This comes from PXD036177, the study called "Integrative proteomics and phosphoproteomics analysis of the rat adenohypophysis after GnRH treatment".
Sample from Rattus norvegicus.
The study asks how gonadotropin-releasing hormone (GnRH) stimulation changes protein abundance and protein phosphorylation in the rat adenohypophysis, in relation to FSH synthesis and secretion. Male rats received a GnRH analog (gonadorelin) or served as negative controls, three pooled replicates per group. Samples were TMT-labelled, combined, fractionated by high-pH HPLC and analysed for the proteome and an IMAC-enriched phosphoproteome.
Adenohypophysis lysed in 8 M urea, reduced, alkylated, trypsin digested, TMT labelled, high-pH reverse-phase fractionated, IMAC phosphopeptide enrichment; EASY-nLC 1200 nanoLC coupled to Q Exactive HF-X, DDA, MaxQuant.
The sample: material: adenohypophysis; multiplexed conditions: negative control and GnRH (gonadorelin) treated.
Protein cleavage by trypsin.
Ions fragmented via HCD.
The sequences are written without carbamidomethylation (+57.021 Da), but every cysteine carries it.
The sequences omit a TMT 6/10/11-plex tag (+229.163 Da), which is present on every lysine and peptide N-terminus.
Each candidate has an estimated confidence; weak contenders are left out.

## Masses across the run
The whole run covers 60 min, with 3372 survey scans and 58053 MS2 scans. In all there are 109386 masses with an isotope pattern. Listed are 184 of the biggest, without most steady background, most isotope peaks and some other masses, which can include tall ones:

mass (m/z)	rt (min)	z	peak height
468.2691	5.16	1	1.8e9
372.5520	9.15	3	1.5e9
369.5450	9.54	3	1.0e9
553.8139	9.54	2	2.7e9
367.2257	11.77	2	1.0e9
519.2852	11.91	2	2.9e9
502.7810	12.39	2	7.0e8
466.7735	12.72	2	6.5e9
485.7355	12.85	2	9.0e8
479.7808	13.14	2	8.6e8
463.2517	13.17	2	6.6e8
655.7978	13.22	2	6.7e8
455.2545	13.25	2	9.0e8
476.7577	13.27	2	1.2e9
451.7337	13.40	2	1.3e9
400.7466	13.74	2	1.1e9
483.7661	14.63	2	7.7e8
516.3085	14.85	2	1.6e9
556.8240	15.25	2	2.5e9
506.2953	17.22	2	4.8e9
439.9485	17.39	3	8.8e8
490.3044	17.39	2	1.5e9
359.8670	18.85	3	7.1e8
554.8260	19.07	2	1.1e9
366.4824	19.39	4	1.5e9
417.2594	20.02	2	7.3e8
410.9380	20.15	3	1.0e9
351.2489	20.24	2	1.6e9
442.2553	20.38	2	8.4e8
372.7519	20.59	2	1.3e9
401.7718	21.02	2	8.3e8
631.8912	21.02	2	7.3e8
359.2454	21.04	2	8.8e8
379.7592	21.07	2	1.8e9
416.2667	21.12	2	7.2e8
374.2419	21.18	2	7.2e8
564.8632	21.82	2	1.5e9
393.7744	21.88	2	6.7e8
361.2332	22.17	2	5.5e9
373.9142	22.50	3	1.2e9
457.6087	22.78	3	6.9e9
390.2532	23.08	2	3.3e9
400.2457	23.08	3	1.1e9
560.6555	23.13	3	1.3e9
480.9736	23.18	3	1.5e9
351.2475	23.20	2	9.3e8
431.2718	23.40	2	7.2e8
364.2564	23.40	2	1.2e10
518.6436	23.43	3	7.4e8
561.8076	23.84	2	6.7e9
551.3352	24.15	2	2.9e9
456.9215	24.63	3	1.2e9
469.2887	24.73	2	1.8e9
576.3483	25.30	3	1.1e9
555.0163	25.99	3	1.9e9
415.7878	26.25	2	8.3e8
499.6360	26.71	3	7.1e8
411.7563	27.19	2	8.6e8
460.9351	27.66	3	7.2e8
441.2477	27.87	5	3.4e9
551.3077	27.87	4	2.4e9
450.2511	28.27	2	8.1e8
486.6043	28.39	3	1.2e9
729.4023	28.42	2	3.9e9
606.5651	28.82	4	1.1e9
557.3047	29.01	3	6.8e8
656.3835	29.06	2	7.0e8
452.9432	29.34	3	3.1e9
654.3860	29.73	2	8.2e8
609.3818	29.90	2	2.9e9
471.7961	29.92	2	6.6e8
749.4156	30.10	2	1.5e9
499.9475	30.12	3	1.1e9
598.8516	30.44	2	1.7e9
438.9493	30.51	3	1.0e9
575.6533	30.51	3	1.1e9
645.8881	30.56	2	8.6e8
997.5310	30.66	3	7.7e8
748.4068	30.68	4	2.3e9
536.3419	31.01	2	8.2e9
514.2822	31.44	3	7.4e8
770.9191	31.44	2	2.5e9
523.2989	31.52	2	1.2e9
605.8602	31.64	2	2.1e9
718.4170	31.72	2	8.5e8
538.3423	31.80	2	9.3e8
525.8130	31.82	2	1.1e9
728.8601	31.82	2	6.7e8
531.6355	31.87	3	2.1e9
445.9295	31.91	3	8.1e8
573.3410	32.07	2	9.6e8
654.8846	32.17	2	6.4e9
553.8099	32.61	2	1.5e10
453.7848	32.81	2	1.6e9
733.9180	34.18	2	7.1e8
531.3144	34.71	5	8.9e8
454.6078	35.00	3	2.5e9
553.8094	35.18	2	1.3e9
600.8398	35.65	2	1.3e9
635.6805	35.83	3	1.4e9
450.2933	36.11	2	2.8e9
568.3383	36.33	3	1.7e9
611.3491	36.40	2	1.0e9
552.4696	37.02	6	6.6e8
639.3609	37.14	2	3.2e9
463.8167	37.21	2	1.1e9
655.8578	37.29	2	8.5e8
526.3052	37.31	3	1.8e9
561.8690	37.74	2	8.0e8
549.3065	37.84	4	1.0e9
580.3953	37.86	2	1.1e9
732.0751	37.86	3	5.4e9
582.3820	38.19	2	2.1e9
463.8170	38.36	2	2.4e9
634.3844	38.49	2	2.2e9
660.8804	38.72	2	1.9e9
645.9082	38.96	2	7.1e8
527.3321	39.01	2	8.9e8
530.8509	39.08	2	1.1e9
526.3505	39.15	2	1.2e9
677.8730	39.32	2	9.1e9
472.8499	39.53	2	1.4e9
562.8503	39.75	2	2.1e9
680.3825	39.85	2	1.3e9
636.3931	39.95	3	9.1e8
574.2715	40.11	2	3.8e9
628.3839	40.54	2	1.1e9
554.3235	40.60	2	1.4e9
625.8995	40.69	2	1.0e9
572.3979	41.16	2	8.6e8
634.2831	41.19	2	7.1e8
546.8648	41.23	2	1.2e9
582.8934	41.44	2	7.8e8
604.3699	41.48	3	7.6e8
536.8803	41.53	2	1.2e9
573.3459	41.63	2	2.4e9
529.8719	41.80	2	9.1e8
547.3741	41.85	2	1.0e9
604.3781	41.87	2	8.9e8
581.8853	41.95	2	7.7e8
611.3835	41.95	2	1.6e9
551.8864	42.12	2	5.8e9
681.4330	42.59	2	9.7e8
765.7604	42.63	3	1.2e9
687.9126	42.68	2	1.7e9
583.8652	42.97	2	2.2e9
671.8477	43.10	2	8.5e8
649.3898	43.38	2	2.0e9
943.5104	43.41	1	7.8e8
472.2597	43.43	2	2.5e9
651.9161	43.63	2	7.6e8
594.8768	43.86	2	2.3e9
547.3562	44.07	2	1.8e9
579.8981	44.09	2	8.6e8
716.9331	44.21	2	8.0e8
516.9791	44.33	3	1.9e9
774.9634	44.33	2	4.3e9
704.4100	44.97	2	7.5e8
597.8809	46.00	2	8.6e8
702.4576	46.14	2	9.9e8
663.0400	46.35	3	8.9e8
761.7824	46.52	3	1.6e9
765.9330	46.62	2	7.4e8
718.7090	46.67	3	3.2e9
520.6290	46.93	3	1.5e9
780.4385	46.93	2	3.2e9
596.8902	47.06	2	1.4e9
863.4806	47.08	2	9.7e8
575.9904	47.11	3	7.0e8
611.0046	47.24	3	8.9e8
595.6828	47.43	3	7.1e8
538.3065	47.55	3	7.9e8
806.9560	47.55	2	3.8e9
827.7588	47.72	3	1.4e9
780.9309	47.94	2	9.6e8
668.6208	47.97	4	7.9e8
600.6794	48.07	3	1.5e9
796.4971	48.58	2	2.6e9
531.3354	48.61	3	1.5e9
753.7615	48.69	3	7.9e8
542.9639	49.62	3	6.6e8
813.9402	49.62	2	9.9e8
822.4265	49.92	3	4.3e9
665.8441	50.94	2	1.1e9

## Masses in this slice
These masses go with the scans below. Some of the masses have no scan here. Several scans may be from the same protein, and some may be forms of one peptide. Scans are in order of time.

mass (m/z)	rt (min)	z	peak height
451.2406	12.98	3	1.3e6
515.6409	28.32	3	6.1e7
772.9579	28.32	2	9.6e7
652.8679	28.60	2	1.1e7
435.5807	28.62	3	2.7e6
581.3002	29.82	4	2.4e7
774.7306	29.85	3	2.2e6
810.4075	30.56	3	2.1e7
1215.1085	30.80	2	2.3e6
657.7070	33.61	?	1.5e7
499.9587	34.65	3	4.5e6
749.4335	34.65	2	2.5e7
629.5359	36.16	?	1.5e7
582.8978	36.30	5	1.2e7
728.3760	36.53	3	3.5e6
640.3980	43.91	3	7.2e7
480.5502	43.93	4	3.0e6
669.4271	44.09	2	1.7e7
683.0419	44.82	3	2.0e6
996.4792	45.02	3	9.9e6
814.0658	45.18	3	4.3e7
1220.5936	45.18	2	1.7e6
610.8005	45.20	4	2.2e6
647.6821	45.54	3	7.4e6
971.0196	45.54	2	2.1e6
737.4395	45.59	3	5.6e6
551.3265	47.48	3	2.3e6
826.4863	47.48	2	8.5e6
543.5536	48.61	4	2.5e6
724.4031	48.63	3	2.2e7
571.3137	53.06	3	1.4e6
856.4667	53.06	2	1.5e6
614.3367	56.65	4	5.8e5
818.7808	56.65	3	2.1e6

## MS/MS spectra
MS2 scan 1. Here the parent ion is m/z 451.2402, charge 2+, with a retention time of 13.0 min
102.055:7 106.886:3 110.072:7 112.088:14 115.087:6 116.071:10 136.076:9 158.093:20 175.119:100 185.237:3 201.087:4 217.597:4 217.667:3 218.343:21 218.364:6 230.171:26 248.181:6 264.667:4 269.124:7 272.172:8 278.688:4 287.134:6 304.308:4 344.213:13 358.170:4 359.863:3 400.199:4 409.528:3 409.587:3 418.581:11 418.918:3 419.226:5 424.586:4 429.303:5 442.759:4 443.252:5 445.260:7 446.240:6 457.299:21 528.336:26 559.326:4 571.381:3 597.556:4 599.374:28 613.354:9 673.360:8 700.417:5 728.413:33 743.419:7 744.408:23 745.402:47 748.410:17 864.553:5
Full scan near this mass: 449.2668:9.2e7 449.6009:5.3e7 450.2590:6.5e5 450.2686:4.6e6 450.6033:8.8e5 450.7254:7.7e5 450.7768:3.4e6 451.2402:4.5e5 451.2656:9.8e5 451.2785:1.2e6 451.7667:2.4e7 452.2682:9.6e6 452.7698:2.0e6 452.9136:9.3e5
Explained peaks: nothing assigned
Candidate: not identified

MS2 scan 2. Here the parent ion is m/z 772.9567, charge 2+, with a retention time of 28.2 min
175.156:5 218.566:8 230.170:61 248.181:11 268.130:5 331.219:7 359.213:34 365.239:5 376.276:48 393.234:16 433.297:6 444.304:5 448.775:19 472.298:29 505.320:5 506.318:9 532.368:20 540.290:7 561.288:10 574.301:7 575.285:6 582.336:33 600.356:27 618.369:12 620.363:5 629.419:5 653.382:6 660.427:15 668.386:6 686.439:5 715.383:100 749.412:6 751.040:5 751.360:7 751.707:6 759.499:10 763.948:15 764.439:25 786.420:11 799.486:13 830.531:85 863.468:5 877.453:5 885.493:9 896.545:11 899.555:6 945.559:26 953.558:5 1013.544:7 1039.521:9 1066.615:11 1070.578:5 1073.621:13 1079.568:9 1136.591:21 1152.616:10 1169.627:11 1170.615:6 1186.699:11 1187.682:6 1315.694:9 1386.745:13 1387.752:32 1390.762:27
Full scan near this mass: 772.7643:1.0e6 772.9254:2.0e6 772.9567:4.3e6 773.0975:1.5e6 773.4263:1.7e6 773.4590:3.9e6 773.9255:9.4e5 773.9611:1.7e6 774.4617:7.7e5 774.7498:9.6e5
Explained peaks:
b4: 715.383
y6: 830.531
intact tag: 230.170
y1: 376.276
b1: 359.213
b2: 472.298
b3: 600.356
y7: 945.559
precursor-NH3++: 764.439
y3: 532.368
y4: 660.427
precursor-H2O++: 763.948
y8: 1073.621
b5: 786.420
b9: 1169.627
y9: 1186.699
y5: 759.499
b9-NH3: 1152.616
b6: 885.493
b7: 1013.544
a1: 331.219
a2: 444.304
b8: 1070.578
Candidate: EIQN[Deamidated]AVQGVK
How sure: almost certain, 99%
Also possible: n/a

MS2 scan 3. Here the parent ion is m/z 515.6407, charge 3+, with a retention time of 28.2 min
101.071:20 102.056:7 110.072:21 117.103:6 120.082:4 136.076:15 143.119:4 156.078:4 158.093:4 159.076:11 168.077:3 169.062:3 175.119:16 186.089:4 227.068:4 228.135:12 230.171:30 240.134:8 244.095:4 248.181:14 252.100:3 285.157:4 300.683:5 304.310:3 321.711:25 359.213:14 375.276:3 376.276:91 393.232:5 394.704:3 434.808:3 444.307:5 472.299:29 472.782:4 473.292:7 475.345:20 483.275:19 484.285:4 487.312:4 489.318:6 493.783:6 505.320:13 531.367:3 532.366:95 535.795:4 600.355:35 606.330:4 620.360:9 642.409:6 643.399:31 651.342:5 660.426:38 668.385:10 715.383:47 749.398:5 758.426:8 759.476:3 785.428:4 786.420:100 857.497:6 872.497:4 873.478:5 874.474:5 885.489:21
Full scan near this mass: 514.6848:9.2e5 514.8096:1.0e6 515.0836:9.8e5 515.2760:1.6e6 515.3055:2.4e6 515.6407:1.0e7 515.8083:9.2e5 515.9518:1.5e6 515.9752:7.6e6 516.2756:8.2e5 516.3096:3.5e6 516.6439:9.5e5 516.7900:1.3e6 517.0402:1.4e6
Same neutral mass as scan 2, in a different charge state and at about the same time. The peaks in common include that scan's b2, b3, b4, b5, b6, y1, y3 and y4.
Explained peaks:
b5: 786.420
y3: 532.366
y1: 376.276
b4: 715.383
y4: 660.426
b3: 600.355
y4-NH3: 643.399
intact tag: 230.171
b2: 472.299
b6: 885.489
y2: 475.345
imm. Q: 101.071
b1: 359.213
internal-VQ: 228.135
a5: 758.426
imm. E: 102.056
a6: 857.497
y4-H2O: 642.409
a2: 444.307
internal-QG: 186.089
internal-VQG: 285.157
internal-QG-CO: 158.093
internal-QN[Deamidated]: 244.095
Candidate: EIQN[Deamidated]AVQGVK
How sure: almost certain, 99%
Also possible: n/a

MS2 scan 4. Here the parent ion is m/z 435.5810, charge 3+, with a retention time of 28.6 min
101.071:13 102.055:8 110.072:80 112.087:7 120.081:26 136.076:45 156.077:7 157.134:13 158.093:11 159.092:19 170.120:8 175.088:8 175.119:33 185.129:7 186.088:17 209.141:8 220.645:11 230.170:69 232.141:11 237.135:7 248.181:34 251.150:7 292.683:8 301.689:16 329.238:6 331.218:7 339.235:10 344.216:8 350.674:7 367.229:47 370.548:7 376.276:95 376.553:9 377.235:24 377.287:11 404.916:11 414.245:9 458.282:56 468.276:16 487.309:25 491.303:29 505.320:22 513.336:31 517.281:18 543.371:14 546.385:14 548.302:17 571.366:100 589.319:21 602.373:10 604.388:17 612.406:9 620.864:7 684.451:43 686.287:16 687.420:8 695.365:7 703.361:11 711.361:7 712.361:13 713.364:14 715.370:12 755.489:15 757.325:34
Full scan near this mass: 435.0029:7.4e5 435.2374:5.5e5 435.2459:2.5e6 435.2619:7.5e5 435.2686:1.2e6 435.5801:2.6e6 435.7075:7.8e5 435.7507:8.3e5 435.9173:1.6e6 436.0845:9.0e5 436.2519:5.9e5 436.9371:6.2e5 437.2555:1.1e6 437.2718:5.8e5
Explained peaks:
y1: 376.276
intact tag: 230.170
imm. F: 120.081
y2-H2O: 487.309
b1: 377.235
y2: 505.320
b3: 589.319
y3++: 301.689
b4: 703.361
y3: 602.373
y3-H2O++: 292.683
imm. E: 102.055
Candidate: FPDNPEK
How sure: highly likely, 90%
Also possible: n/a

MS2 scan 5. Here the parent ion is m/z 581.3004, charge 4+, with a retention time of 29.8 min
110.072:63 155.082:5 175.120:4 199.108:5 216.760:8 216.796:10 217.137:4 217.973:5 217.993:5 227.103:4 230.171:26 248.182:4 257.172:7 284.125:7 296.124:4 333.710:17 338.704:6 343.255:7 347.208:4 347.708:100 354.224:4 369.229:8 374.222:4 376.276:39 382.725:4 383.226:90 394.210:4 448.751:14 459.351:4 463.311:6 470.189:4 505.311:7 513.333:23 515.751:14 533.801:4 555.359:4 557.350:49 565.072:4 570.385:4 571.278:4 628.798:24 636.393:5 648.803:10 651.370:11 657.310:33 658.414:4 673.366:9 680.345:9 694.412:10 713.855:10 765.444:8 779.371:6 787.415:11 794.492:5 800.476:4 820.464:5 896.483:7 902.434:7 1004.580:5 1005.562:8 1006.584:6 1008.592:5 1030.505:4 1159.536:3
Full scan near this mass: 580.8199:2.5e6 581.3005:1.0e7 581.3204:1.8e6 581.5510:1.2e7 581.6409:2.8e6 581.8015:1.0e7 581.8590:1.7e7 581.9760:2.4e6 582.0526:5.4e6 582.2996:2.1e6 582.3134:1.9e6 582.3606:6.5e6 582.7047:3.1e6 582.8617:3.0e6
Explained peaks:
b4++: 347.708
b5++: 383.226
imm. H: 110.072
b3: 557.350
y1: 376.276
y10++: 657.310
intact tag: 230.171
y9++: 628.798
y2: 513.333
y7++: 515.751
b6++: 448.751
y4: 787.415
y11++: 713.855
b4: 694.412
y10-NH3++: 648.803
y3: 673.366
b5: 765.444
b6: 896.483
y2++: 257.172
internal-GPE: 284.125
y5: 902.434
b4-H2O++: 338.704
y12++: 779.371
internal-PE-CO: 199.108
internal-GP: 155.082
internal-PE: 227.103
y7: 1030.505
internal-PEGAD: 470.189
y4++: 394.210
b5-H2O++: 374.222
b8++: 533.801
y8: 1159.536
Candidate: VLDHAMIGPEGADNCHK
How sure: almost certain, 99%
Also possible: n/a

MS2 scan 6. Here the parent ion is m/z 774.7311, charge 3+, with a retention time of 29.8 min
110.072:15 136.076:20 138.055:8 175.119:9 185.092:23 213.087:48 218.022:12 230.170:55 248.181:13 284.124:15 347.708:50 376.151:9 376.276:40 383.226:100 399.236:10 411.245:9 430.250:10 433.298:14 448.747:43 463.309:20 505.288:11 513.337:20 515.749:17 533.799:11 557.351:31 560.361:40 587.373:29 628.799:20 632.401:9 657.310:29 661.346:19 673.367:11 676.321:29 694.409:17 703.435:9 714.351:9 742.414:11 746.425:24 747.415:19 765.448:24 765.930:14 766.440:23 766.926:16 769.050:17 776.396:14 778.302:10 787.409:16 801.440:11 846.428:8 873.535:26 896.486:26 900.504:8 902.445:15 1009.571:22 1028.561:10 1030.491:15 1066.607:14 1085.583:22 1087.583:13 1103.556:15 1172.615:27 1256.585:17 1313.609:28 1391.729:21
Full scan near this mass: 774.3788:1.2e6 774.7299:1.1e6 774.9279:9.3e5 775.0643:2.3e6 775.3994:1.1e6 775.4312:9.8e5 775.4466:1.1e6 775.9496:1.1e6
Same neutral mass as scan 5, at another charge and at about the same time. The peaks in common include that scan's y1, y2, y3, y4, y7, y7++, y9++ and y10++.
Explained peaks:
b5++: 383.226
intact tag: 230.170
b4++: 347.708
b6++: 448.747
y1: 376.276
b3: 557.351
y10++: 657.310
y10: 1313.609
b6: 896.486
b5: 765.448
b7: 1009.571
y2: 513.337
y9++: 628.799
y9: 1256.585
y7++: 515.749
precursor-NH3+++: 769.050
b4: 694.409
y4: 787.409
y7: 1030.491
imm. H: 110.072
internal-GPE: 284.124
b8++: 533.799
b7++: 505.288
y3: 673.367
Candidate: VLDHAMIGPEGADNCHK
How sure: almost certain, 99%
Also possible: n/a

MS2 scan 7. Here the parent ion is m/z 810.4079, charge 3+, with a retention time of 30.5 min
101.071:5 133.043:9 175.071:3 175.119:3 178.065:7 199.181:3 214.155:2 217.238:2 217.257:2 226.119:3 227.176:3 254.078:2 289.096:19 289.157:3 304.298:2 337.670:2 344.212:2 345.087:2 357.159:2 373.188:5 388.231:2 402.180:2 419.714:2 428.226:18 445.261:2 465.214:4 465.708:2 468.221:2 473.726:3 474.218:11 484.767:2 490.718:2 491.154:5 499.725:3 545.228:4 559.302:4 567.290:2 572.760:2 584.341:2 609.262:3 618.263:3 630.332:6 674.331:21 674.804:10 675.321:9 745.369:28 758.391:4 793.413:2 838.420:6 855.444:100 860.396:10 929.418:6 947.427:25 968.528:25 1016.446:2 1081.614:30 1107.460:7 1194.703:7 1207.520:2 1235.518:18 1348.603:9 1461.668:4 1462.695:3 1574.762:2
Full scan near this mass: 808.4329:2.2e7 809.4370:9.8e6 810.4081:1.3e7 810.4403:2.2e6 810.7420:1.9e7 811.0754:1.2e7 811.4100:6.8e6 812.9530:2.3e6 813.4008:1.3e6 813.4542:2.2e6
Explained peaks:
y7: 855.444
y9: 1081.614
b5: 745.369
y8: 968.528
b7: 947.427
b4: 674.331
internal-CQ: 289.096
y7++: 428.226
b9: 1235.518
b6: 860.396
b10: 1348.603
imm. C(cam): 133.043
b8: 1107.460
y10: 1194.703
y7-NH3: 838.420
b7-H2O: 929.418
y5: 630.332
internal-N[Deamidated]SCQ: 491.154
imm. Q: 101.071
y6: 758.391
b3: 559.302
y1: 175.119
internal-II-CO: 199.181
internal-II: 227.176
internal-PQ: 226.119
b12: 1574.762
y7-NH3++: 419.714
b1: 344.212
internal-CQI: 402.180
y8++: 484.767
a9: 1207.520
y3: 388.231
internal-PQNQ: 468.221
internal-PQNQV: 567.290
b2: 445.261
Candidate: NTNDAN[Deamidated]SCQIIIPQNQVNR
How sure: almost certain, 99%
Also possible: n/a

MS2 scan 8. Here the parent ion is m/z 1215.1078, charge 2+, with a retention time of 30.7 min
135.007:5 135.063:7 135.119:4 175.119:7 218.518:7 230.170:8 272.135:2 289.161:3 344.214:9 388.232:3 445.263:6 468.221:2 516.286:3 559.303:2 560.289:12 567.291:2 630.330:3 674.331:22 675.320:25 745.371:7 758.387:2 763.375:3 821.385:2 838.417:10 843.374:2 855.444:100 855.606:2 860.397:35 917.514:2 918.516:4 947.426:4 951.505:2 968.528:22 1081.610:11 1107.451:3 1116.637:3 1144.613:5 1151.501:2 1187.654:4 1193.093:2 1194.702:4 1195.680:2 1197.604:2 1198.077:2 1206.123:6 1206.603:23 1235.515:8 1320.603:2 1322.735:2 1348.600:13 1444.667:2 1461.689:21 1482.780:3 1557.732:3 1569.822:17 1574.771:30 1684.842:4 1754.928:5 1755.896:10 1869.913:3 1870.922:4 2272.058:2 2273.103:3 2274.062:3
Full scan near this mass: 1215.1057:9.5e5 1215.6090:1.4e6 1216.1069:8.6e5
The same neutral mass as scan 7, at another charge and at about the same time. Shared peaks include scan 7's y1, y3, y5, y6, y7, y8, y9 and y10.
Explained peaks:
y7: 855.444
b6: 860.397
b12: 1574.771
precursor-NH3++: 1206.603
y8: 968.528
b4: 674.331
b11: 1461.689
y13: 1569.822
b10: 1348.600
y9: 1081.610
y15: 1755.896
y7-NH3: 838.417
b1: 344.214
intact tag: 230.170
b9: 1235.515
b5: 745.371
y1: 175.119
b2: 445.263
precursor-H2O++: 1206.123
y16: 1870.922
y14: 1684.842
b7: 947.426
y10: 1194.702
b12-NH3: 1557.732
y5: 630.330
y4: 516.286
y12: 1482.780
y2: 289.161
y3: 388.232
b8: 1107.451
y11: 1322.735
b3: 559.303
y8-NH3: 951.505
a10: 1320.603
internal-PQNQV: 567.291
y2-NH3: 272.135
b11-NH3: 1444.667
y6: 758.387
internal-PQNQ: 468.221
b6-NH3: 843.374
Candidate: NTNDAN[Deamidated]SCQIIIPQNQVNR
How sure: almost certain, 99%
Also possible: n/a

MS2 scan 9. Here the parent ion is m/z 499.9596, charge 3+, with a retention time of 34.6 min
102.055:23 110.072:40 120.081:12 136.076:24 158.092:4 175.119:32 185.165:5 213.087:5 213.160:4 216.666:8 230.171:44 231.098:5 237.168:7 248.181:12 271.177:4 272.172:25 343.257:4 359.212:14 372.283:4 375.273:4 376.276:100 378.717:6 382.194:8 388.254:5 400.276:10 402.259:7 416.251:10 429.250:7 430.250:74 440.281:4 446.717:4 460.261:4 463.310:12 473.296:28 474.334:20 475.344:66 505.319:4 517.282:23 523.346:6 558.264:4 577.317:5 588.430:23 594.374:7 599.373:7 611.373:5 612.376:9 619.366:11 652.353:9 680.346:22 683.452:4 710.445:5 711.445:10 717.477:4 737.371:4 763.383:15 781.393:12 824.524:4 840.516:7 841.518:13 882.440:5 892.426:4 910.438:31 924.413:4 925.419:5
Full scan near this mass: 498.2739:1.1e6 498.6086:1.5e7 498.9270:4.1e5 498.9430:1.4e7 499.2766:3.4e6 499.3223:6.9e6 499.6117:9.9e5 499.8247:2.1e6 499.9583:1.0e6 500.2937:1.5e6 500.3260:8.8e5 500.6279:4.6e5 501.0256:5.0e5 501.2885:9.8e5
Explained peaks:
y1: 376.276
y2: 475.344
intact tag: 230.171
b6: 910.438
imm. Y: 136.076
imm. E: 102.055
b3: 517.282
y3: 588.430
b4: 680.346
b5-H2O: 763.383
b1: 359.212
b5: 781.393
a4: 652.353
a6: 882.440
b6-H2O: 892.426
y4: 717.477
b2: 460.261
Candidate: ETGYTELVK
How sure: almost certain, 99%
Also possible: n/a

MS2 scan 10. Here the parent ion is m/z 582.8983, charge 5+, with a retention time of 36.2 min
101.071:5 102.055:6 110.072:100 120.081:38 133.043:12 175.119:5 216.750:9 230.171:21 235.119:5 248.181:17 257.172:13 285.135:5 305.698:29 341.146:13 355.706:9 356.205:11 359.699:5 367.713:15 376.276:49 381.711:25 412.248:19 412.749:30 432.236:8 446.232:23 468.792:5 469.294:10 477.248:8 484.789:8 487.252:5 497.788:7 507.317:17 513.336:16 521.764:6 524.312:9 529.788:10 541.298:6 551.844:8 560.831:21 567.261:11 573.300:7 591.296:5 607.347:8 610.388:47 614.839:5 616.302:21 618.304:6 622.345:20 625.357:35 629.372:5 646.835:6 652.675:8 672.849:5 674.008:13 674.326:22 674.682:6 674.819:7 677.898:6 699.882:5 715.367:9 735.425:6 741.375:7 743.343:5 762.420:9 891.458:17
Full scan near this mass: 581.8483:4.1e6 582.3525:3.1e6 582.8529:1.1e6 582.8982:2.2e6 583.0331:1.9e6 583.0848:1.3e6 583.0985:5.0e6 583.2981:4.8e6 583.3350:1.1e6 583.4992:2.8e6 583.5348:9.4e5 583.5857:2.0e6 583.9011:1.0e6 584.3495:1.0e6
Explained peaks:
imm. H: 110.072
y1: 376.276
y3: 610.388
imm. F: 120.081
b3: 625.357
y3++: 305.698
b4++: 381.711
b5++: 446.232
b8++: 616.302
intact tag: 230.171
b5: 891.458
y2: 513.336
y2++: 257.172
internal-PQD: 341.146
y15+++: 674.008
y7++: 529.788
y10++: 715.367
b4: 762.420
b2: 524.312
b3-H2O: 607.347
y10+++: 477.248
y8++: 573.300
b10++: 741.375
y7-CH4SO++: 497.788
b13+++: 618.304
y9++: 646.835
imm. E: 102.055
y9-CH4SO++: 614.839
internal-PH: 235.119
imm. Q: 101.071
b9++: 672.849
internal-HF: 285.135
Candidate: FFTHEPQDIHHFSPM[Oxidation]GFPHK
How sure: almost certain, 99%
Also possible: n/a

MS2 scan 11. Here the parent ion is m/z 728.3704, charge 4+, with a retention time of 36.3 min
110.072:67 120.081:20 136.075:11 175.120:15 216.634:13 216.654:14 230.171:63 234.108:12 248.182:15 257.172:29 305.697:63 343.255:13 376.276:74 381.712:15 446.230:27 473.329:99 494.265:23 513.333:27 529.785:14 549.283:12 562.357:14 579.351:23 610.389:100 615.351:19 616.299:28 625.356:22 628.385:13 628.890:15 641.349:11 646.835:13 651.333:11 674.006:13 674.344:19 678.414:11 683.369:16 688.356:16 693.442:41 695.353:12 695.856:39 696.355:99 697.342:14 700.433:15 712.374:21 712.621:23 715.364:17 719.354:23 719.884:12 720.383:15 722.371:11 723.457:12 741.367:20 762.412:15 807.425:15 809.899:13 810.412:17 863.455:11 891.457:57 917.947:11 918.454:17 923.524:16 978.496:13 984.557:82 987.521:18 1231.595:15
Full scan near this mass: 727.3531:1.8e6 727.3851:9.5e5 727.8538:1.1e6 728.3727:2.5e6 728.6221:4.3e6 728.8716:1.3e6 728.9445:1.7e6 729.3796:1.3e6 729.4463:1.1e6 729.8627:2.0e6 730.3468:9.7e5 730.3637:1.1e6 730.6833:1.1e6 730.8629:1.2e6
Same neutral mass as scan 10, at another charge and at about the same time. The peaks in common include scan 10's y2, y2++, y3, y3++, y7++, y9++, y10++ and y15+++.
Explained peaks:
y3: 610.389
y1: 376.276
imm. H: 110.072
intact tag: 230.171
y3++: 305.697
b5: 891.457
y2++: 257.172
b8++: 616.299
b5++: 446.230
y2: 513.333
precursor-CH4SO++++ isotope: 712.621
b3: 625.356
precursor-CH4SO++++: 712.374
b10++: 741.367
imm. F: 120.081
y15+++ isotope: 674.344
y10++: 715.364
b13-H2O++ isotope: 918.454
y10-CH4SO++: 683.369
b8: 1231.595
b4++: 381.712
b4: 762.412
y7++: 529.785
b11++: 809.899
y15+++: 674.006
y9++: 646.835
b13-H2O++: 917.947
a5: 863.455
Candidate: FFTHEPQDIHHFSPM[Oxidation]GFPHK
How sure: almost certain, 99%
Also possible: n/a

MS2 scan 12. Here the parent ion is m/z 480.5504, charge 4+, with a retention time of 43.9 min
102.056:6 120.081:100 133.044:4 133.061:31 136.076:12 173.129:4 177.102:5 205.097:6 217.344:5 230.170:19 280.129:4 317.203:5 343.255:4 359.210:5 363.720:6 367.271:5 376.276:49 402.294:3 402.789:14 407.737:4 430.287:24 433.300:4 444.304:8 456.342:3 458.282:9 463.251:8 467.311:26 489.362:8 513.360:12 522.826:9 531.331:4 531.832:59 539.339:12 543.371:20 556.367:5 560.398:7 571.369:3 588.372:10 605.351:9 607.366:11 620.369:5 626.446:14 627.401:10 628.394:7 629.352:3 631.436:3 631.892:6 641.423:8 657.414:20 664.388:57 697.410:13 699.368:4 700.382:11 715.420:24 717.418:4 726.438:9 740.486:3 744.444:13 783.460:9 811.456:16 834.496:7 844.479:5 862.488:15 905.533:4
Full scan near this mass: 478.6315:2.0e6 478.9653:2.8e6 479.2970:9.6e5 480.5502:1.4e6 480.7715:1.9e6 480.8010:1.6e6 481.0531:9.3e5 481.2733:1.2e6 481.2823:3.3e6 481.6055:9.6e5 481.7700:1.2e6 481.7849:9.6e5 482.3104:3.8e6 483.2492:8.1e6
Explained peaks:
y5++: 531.832
y1: 376.276
y4++: 467.311
b2: 430.287
b3: 543.371
b4: 657.414
intact tag: 230.170
y3++: 402.789
b5: 744.444
y6++: 588.372
b5-H2O: 726.438
y5-H2O++: 522.826
y7++: 631.892
imm. E: 102.056
y2++: 367.271
b1: 317.203
a2: 402.294
Candidate: SLLNSLEEAKK
How sure: almost certain, 99%
Also possible: n/a

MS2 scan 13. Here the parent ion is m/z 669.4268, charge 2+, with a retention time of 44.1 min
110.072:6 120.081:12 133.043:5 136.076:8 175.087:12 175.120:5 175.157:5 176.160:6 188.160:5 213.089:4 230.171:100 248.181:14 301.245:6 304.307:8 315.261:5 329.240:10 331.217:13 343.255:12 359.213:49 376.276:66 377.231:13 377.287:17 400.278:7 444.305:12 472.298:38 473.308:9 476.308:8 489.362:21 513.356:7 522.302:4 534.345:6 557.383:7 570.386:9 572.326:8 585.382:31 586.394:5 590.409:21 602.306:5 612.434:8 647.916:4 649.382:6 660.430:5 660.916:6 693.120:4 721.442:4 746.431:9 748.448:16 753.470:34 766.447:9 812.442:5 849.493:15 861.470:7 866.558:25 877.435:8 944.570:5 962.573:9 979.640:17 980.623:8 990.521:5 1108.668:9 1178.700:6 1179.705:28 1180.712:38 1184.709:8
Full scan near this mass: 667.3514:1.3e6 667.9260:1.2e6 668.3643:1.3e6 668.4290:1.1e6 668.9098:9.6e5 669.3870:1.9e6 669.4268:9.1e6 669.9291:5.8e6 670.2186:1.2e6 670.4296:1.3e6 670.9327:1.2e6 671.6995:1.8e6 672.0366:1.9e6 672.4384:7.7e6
Explained peaks:
intact tag: 230.171
y1: 376.276
b1: 359.213
b2: 472.298
y4: 753.470
b3: 585.382
y5: 866.558
y2: 489.362
y3: 590.409
y6: 979.640
b4: 748.448
b5: 849.493
a1: 331.217
a2: 444.305
b6: 962.573
imm. Y: 136.076
a3: 557.383
precursor-NH3++: 660.916
b6-H2O: 944.570
precursor-H2O++: 660.430
Candidate: EILYTLK
How sure: about even, 55%
Also possible: EIIYTLK - about even, 40%

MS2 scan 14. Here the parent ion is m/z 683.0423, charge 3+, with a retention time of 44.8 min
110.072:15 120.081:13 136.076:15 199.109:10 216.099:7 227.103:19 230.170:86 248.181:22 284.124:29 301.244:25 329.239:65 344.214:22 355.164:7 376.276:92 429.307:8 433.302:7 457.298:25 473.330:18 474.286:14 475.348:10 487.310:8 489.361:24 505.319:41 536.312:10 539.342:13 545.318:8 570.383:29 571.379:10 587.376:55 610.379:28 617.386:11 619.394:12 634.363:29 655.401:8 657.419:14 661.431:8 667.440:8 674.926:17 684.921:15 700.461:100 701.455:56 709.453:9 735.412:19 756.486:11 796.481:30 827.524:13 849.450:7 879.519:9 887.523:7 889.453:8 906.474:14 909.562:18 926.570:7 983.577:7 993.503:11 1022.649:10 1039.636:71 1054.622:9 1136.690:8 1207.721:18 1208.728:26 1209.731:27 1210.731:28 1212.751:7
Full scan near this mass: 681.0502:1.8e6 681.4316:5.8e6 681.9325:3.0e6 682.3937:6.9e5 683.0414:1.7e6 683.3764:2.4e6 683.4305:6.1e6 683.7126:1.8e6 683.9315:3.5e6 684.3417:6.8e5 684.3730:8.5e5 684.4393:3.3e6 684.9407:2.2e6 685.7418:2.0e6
Explained peaks:
b4: 700.461
y1: 376.276
intact tag: 230.170
b3: 587.376
y2: 505.319
y3: 634.363
internal-PEG: 284.124
y4: 735.412
y6: 906.474
imm. F: 120.081
y7: 993.503
b8: 1054.622
y2-H2O: 487.310
y6-NH3: 889.453
internal-PEGA: 355.164
y5: 849.450
b7: 983.577
internal-GAS: 216.099
Candidate: PFIIPEGASGNTEEK
How sure: almost certain, 99%
Also possible: n/a

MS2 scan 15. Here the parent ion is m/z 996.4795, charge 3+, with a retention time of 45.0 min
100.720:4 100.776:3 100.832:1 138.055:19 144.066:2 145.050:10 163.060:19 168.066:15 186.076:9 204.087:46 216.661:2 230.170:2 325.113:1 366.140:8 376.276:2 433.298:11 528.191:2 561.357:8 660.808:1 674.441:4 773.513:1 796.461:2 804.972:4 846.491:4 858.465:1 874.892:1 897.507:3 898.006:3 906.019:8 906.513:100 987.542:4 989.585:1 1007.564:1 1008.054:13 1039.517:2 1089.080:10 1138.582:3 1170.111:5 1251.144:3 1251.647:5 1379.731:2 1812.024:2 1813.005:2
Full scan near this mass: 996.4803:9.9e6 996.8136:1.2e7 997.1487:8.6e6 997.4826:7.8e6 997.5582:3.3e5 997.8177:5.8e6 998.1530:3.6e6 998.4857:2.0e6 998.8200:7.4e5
Explained peaks:
Y1++: 906.513
HexNAc: 204.087
HexNAc fragment: 138.055
HexNAc-2H2O: 168.066
Y2++: 1008.054
y2: 433.298
Y3++: 1089.080
HexNAc-H2O: 186.076
y3: 561.357
HexHexNAc: 366.140
Y5++ isotope: 1251.647
Y4++: 1170.111
Y0++: 804.972
y4: 674.441
Y5++: 1251.144
y1: 376.276
Y1: 1812.024
intact tag: 230.170
HexNAc fragment: 144.066
Hex2HexNAc: 528.191
y7: 989.585
y5: 773.513
Candidate: YN[Glycan:HexNAc2Hex6]LSEVLQGK
How sure: highly likely, 90%
Also possible: n/a

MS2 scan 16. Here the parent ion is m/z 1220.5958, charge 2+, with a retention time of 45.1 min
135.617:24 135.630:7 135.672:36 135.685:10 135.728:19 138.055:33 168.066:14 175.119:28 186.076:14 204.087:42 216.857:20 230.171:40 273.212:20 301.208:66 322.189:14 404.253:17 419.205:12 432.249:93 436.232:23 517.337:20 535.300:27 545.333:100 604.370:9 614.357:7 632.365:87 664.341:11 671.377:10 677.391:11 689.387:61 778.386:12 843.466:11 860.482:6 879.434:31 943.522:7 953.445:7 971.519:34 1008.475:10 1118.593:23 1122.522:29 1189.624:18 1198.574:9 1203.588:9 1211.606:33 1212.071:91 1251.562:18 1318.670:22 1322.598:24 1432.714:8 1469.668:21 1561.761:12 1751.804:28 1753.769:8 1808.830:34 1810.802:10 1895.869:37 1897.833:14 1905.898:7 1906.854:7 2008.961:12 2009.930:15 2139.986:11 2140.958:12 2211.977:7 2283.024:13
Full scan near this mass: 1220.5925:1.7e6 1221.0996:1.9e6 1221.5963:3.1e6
Explained peaks:
b3: 545.333
b2: 432.249
precursor-NH3++: 1212.071
b4: 632.365
b1: 301.208
b5: 689.387
intact tag: 230.171
y17: 1895.869
y16: 1808.830
b8: 971.519
y7: 879.434
y9: 1122.522
y15: 1751.804
y1: 175.119
y4: 535.300
y11: 1322.598
y3: 436.232
b9: 1118.593
b11: 1318.670
y12: 1469.668
a3: 517.337
a1: 273.212
b10: 1189.624
y10: 1251.562
a2: 404.253
y2: 322.189
y3-NH3: 419.205
b13: 1561.761
y6: 778.386
b7: 843.466
y5: 664.341
y19: 2139.986
y8: 1008.475
b5-H2O: 671.377
a4: 604.370
b12: 1432.714
b16: 1905.898
a8: 943.522
b4-H2O: 614.357
Candidate: AMLSGPGQFAENETNEVNFR
How sure: almost certain, 99%
Also possible: n/a

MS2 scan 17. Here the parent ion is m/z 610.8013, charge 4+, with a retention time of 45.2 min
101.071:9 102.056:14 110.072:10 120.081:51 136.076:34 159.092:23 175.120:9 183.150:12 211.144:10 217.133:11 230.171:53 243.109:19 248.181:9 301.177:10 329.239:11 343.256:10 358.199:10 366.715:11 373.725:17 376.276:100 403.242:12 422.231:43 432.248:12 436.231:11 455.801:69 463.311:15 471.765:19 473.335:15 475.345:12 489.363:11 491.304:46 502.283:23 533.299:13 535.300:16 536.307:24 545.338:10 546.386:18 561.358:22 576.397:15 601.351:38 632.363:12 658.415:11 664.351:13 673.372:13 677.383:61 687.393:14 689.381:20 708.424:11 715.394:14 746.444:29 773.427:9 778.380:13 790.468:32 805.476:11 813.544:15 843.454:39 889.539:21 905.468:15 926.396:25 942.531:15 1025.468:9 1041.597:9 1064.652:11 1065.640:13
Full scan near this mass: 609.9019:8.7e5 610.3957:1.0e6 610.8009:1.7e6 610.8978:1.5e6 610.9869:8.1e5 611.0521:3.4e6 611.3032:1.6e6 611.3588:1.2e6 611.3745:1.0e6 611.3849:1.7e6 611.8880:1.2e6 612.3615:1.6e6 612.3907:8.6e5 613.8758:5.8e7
The same neutral mass as scan 16, at another charge and at about the same time. The peaks in common include that scan's b4, b5, b7, y1, y3, y4, y5 and y6.
Explained peaks:
intact tag: 230.171
imm. F: 120.081
b7: 843.454
b5: 689.381
y4: 535.300
imm. E: 102.056
y5: 664.351
y6: 778.380
b2: 432.248
b4: 632.363
y3: 436.231
b3: 545.338
imm. Q: 101.071
y1: 175.120
Candidate: AMLSGPGQFAENETNEVNFR
How sure: almost certain, 99%
Also possible: n/a

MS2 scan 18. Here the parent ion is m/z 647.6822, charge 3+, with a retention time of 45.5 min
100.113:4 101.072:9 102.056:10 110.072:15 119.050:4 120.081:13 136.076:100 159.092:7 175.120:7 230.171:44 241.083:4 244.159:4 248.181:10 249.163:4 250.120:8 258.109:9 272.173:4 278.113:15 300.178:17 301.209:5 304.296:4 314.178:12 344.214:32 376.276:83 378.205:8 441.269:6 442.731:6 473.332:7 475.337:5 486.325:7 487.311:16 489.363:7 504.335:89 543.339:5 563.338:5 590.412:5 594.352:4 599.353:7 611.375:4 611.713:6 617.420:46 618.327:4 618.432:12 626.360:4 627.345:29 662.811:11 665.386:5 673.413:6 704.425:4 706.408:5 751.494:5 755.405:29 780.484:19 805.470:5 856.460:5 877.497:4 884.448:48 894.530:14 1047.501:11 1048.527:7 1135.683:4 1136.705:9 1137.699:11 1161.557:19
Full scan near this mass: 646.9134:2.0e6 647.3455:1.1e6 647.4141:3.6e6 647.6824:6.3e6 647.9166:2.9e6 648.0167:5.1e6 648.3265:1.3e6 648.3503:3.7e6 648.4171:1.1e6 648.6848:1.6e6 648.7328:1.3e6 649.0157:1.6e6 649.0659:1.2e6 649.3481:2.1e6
Explained peaks:
imm. Y: 136.076
y2: 504.335
y1: 376.276
b5: 884.448
y3: 617.420
intact tag: 230.171
b1: 344.214
b3: 627.345
b4: 755.405
b7: 1161.557
y4: 780.484
y2-NH3: 487.311
internal-YN: 278.113
y5: 894.530
imm. E: 102.056
internal-QE: 258.109
imm. Q: 101.072
internal-YN-CO: 250.120
y2-H2O: 486.325
a3: 599.353
imm. W: 159.092
b2: 441.269
y2-NH3++: 244.159
y5-NH3: 877.497
Candidate: NPWQEYNYLQK
How sure: almost certain, 99%
Also possible: n/a

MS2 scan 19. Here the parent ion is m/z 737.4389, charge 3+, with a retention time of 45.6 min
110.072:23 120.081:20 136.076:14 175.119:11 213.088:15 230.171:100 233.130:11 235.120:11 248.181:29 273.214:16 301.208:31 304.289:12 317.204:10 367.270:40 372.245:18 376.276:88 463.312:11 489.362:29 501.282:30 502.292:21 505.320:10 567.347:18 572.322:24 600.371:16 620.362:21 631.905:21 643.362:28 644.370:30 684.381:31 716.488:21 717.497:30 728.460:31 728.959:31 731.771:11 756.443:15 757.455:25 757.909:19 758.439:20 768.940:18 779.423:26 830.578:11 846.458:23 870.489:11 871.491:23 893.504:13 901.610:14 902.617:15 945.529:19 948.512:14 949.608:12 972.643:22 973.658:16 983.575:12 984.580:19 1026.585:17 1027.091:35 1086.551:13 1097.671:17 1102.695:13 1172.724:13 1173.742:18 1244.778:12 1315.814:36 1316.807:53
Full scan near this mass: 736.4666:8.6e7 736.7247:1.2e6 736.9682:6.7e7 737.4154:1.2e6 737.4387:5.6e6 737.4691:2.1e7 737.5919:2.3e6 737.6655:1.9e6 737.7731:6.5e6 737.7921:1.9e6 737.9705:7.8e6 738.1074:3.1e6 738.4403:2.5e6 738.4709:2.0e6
Explained peaks:
intact tag: 230.171
y1: 376.276
y2++: 367.270
y7++: 631.905
imm. F: 120.081
b7: 948.512
y7-H2O: 1244.778
y4: 949.608
precursor-NH3+++: 731.771
b1: 317.204
Candidate: SLAGFQDSILTDKK
How sure: highly likely, 90%
Also possible: n/a
Likely also present: AAEAAINILK (2+), giving b2 372.245, y2 489.362, b4 572.322, b5 643.362, y4 716.488, b6 756.443, b7 870.489, b8 983.575

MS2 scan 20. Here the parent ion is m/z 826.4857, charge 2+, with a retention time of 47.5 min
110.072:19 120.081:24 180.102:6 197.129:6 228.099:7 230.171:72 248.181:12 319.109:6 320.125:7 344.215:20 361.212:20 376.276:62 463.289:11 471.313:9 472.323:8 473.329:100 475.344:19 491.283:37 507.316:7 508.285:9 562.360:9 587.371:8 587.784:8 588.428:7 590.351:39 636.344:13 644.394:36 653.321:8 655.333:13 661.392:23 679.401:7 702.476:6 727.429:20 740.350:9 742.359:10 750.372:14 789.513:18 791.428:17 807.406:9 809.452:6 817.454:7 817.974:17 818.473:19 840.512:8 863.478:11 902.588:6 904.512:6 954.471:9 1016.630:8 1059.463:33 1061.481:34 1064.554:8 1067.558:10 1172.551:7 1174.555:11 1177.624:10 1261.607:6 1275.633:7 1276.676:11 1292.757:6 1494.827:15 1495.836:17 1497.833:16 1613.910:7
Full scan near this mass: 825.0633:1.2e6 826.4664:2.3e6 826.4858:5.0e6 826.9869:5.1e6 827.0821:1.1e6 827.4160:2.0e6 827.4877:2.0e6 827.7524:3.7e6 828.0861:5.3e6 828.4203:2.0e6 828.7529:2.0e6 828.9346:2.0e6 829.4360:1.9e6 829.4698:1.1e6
Explained peaks:
intact tag: 230.171
y1: 376.276
imm. F: 120.081
b1: 361.212
y2: 475.344
precursor-NH3++ isotope: 818.473
y5: 789.513
precursor-NH3++: 817.974
b4: 750.372
b3: 636.344
b5: 863.478
b9: 1276.676
b8: 1177.624
b2: 508.285
b7: 1064.554
y7: 1016.630
y3: 588.428
y4: 702.476
y6: 902.588
Candidate: MFQNISNIVK
How sure: almost certain, 99%
Also possible: n/a

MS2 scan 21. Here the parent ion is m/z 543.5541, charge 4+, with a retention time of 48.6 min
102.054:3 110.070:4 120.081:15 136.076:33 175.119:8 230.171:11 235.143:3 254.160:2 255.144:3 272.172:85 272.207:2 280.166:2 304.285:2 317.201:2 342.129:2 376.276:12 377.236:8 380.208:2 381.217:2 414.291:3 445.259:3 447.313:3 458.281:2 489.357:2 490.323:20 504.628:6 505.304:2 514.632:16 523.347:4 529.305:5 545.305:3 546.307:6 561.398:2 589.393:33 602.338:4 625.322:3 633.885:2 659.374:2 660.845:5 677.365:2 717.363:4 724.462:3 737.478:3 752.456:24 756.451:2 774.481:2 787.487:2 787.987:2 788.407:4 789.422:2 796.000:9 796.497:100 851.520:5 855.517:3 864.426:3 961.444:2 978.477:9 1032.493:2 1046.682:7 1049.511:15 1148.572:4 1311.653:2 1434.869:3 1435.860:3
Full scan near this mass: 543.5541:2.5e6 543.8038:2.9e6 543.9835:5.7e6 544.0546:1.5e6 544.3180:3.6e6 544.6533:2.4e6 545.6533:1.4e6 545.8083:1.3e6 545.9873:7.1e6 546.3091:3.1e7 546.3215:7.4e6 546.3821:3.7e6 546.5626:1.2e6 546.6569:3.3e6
Explained peaks:
y2: 272.172
imm. Y: 136.076
b3: 589.393
b4: 752.456
b2: 490.323
imm. F: 120.081
intact tag: 230.171
y1: 175.119
b1: 377.236
b5: 851.520
y9++: 660.845
internal-DEK: 602.338
internal-DEKD: 717.363
y8++: 625.322
y2-NH3: 255.144
a4: 724.462
imm. E: 102.054
a3: 561.398
y2-H2O: 254.160
Candidate: FLVYVANFDEKDPR
How sure: almost certain, 99%
Also possible: n/a

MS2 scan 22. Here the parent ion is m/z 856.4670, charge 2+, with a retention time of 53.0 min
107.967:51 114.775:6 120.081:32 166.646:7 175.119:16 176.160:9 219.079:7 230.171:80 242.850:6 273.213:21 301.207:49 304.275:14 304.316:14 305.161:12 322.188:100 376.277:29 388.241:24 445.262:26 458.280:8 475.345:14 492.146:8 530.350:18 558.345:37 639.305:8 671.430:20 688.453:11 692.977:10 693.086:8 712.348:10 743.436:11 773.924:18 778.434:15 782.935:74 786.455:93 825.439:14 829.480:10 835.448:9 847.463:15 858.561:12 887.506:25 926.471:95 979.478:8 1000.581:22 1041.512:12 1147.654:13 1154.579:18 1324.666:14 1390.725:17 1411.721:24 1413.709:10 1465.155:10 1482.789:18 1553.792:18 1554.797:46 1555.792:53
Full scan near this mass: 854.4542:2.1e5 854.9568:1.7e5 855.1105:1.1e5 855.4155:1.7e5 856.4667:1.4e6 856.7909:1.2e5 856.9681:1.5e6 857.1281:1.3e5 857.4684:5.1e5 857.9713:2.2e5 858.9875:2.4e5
Explained peaks:
y2: 322.188
y7: 926.471
b6: 786.455
intact tag: 230.171
b1: 301.207
b4: 558.345
imm. F: 120.081
b3: 445.262
b7: 887.506
y12: 1411.721
b2: 388.241
b8: 1000.581
a1: 273.213
b5: 671.430
y9: 1154.579
a4: 530.350
b12++: 773.924
b11: 1390.725
precursor-H2O++: 847.463
y6: 825.439
y11: 1324.666
b9: 1147.654
y8: 1041.512
y2-NH3: 305.161
y5: 712.348
Candidate: ASGIIDTLFQDRF
How sure: almost certain, 99%
Also possible: n/a

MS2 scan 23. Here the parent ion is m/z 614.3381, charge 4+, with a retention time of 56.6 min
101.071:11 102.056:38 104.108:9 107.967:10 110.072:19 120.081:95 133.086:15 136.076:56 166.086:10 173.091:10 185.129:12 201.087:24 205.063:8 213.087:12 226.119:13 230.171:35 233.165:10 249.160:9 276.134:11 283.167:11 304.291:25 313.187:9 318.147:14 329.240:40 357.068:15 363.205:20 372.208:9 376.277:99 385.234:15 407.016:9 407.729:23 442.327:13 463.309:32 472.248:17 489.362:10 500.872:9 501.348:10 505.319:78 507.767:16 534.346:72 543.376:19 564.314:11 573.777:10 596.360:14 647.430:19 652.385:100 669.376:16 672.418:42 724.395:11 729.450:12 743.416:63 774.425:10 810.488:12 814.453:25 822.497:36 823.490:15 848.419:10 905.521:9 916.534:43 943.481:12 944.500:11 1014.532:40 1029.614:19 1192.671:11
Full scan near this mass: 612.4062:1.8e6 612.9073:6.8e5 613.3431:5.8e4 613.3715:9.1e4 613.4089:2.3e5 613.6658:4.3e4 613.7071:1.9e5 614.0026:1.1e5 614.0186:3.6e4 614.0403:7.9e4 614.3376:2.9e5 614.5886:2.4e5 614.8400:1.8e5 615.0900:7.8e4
Explained peaks:
y3: 652.385
y1: 376.277
imm. F: 120.081
y2: 505.319
b5: 743.416
b1: 329.240
b8: 1014.532
imm. E: 102.056
y5: 822.497
intact tag: 230.171
b6: 814.453
internal-LM[Oxidation]G: 318.147
b4-H2O: 596.360
Candidate: VPSTEAEALASSLM[Oxidation]GLFEK
How sure: almost certain, 99%
Also possible: n/a

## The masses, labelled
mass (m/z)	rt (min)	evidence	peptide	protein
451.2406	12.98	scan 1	no label	-
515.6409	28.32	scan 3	EIQN[Deamidated]AVQGVK	Clu
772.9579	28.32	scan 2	EIQN[Deamidated]AVQGVK	Clu
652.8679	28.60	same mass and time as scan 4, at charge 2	FPDNPEK	Ctnnbl1
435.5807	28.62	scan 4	FPDNPEK	Ctnnbl1
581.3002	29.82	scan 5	VLDHAMIGPEGADNCHK	Ctnnbl1
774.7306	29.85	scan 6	VLDHAMIGPEGADNCHK	Ctnnbl1
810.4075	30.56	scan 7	NTNDAN[Deamidated]SCQIIIPQNQVNR	Gdi2 (or a close relative)
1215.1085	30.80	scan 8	NTNDAN[Deamidated]SCQIIIPQNQVNR	Gdi2 (or a close relative)
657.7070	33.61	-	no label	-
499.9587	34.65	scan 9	ETGYTELVK	Asph
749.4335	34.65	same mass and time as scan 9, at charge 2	ETGYTELVK	Asph
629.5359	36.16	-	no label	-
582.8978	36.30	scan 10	FFTHEPQDIHHFSPM[Oxidation]GFPHK	Clu
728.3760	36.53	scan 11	FFTHEPQDIHHFSPM[Oxidation]GFPHK	Clu
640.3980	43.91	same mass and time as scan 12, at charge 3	SLLNSLEEAKK	Clu
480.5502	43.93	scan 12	SLLNSLEEAKK	Clu
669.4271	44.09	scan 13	EILYTLK (I or L uncertain)	Cog7
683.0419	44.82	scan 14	PFIIPEGASGNTEEK	Gprasp2
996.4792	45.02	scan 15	YN[Glycan:HexNAc2Hex6]LSEVLQGK	Asph
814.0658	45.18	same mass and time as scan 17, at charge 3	AMLSGPGQFAENETNEVNFR	Eloc
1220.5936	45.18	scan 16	AMLSGPGQFAENETNEVNFR	Eloc
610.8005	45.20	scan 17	AMLSGPGQFAENETNEVNFR	Eloc
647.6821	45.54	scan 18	NPWQEYNYLQK	Cog7
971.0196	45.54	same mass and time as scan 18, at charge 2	NPWQEYNYLQK	Cog7
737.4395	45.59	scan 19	SLAGFQDSILTDKK	Cog7
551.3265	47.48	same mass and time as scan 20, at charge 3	MFQNISNIVK	Gprasp2
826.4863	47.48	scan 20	MFQNISNIVK	Gprasp2
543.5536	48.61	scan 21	FLVYVANFDEKDPR	Gdi2
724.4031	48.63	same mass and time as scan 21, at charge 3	FLVYVANFDEKDPR	Gdi2
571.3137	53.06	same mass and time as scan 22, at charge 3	ASGIIDTLFQDRF	Clu
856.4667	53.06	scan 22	ASGIIDTLFQDRF	Clu
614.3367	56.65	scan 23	VPSTEAEALASSLM[Oxidation]GLFEK	Gdi2
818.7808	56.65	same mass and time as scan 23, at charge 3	VPSTEAEALASSLM[Oxidation]GLFEK	Gdi2

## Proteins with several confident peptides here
- Scans 2, 3, 10, 11, 12 and 22: 4 peptides of Clusterin (Clu, P05371). These scans cover residues 44-53, 68-78 and 182-213 of its 447 residues.
- Scans 4, 5 and 6: 2 peptides of Beta-catenin-like protein 1 (Ctnnbl1, Q4V8K2). These scans cover residues 103-109 and 356-372 of its 563 residues.
- Scans 7, 8, 21 and 23: 3 peptides of Rab GDP dissociation inhibitor beta (Gdi2, P50399). These scans cover residues 119-137, 143-156 and 310-328 of its 445 residues. 1 of the peptides could also come from a close relative.
- Scans 9 and 15: 2 peptides of Aspartate-beta-hydroxylase (Asph, A0ABK0M848). These scans cover residues 99-108 and 574-582 of its 752 residues.
- Scans 13, 18 and 19: 3 peptides of Conserved oligomeric Golgi complex subunit 7 (Cog7, Q3T1G7). These scans cover residues 509-522, 527-537 and 548-554 of its 770 residues.
- Scans 14 and 20: 2 peptides of G protein-coupled receptor associated sorting protein 2 (Gprasp2, D4A542). These scans cover residues 513-527 and 783-792 of its 836 residues.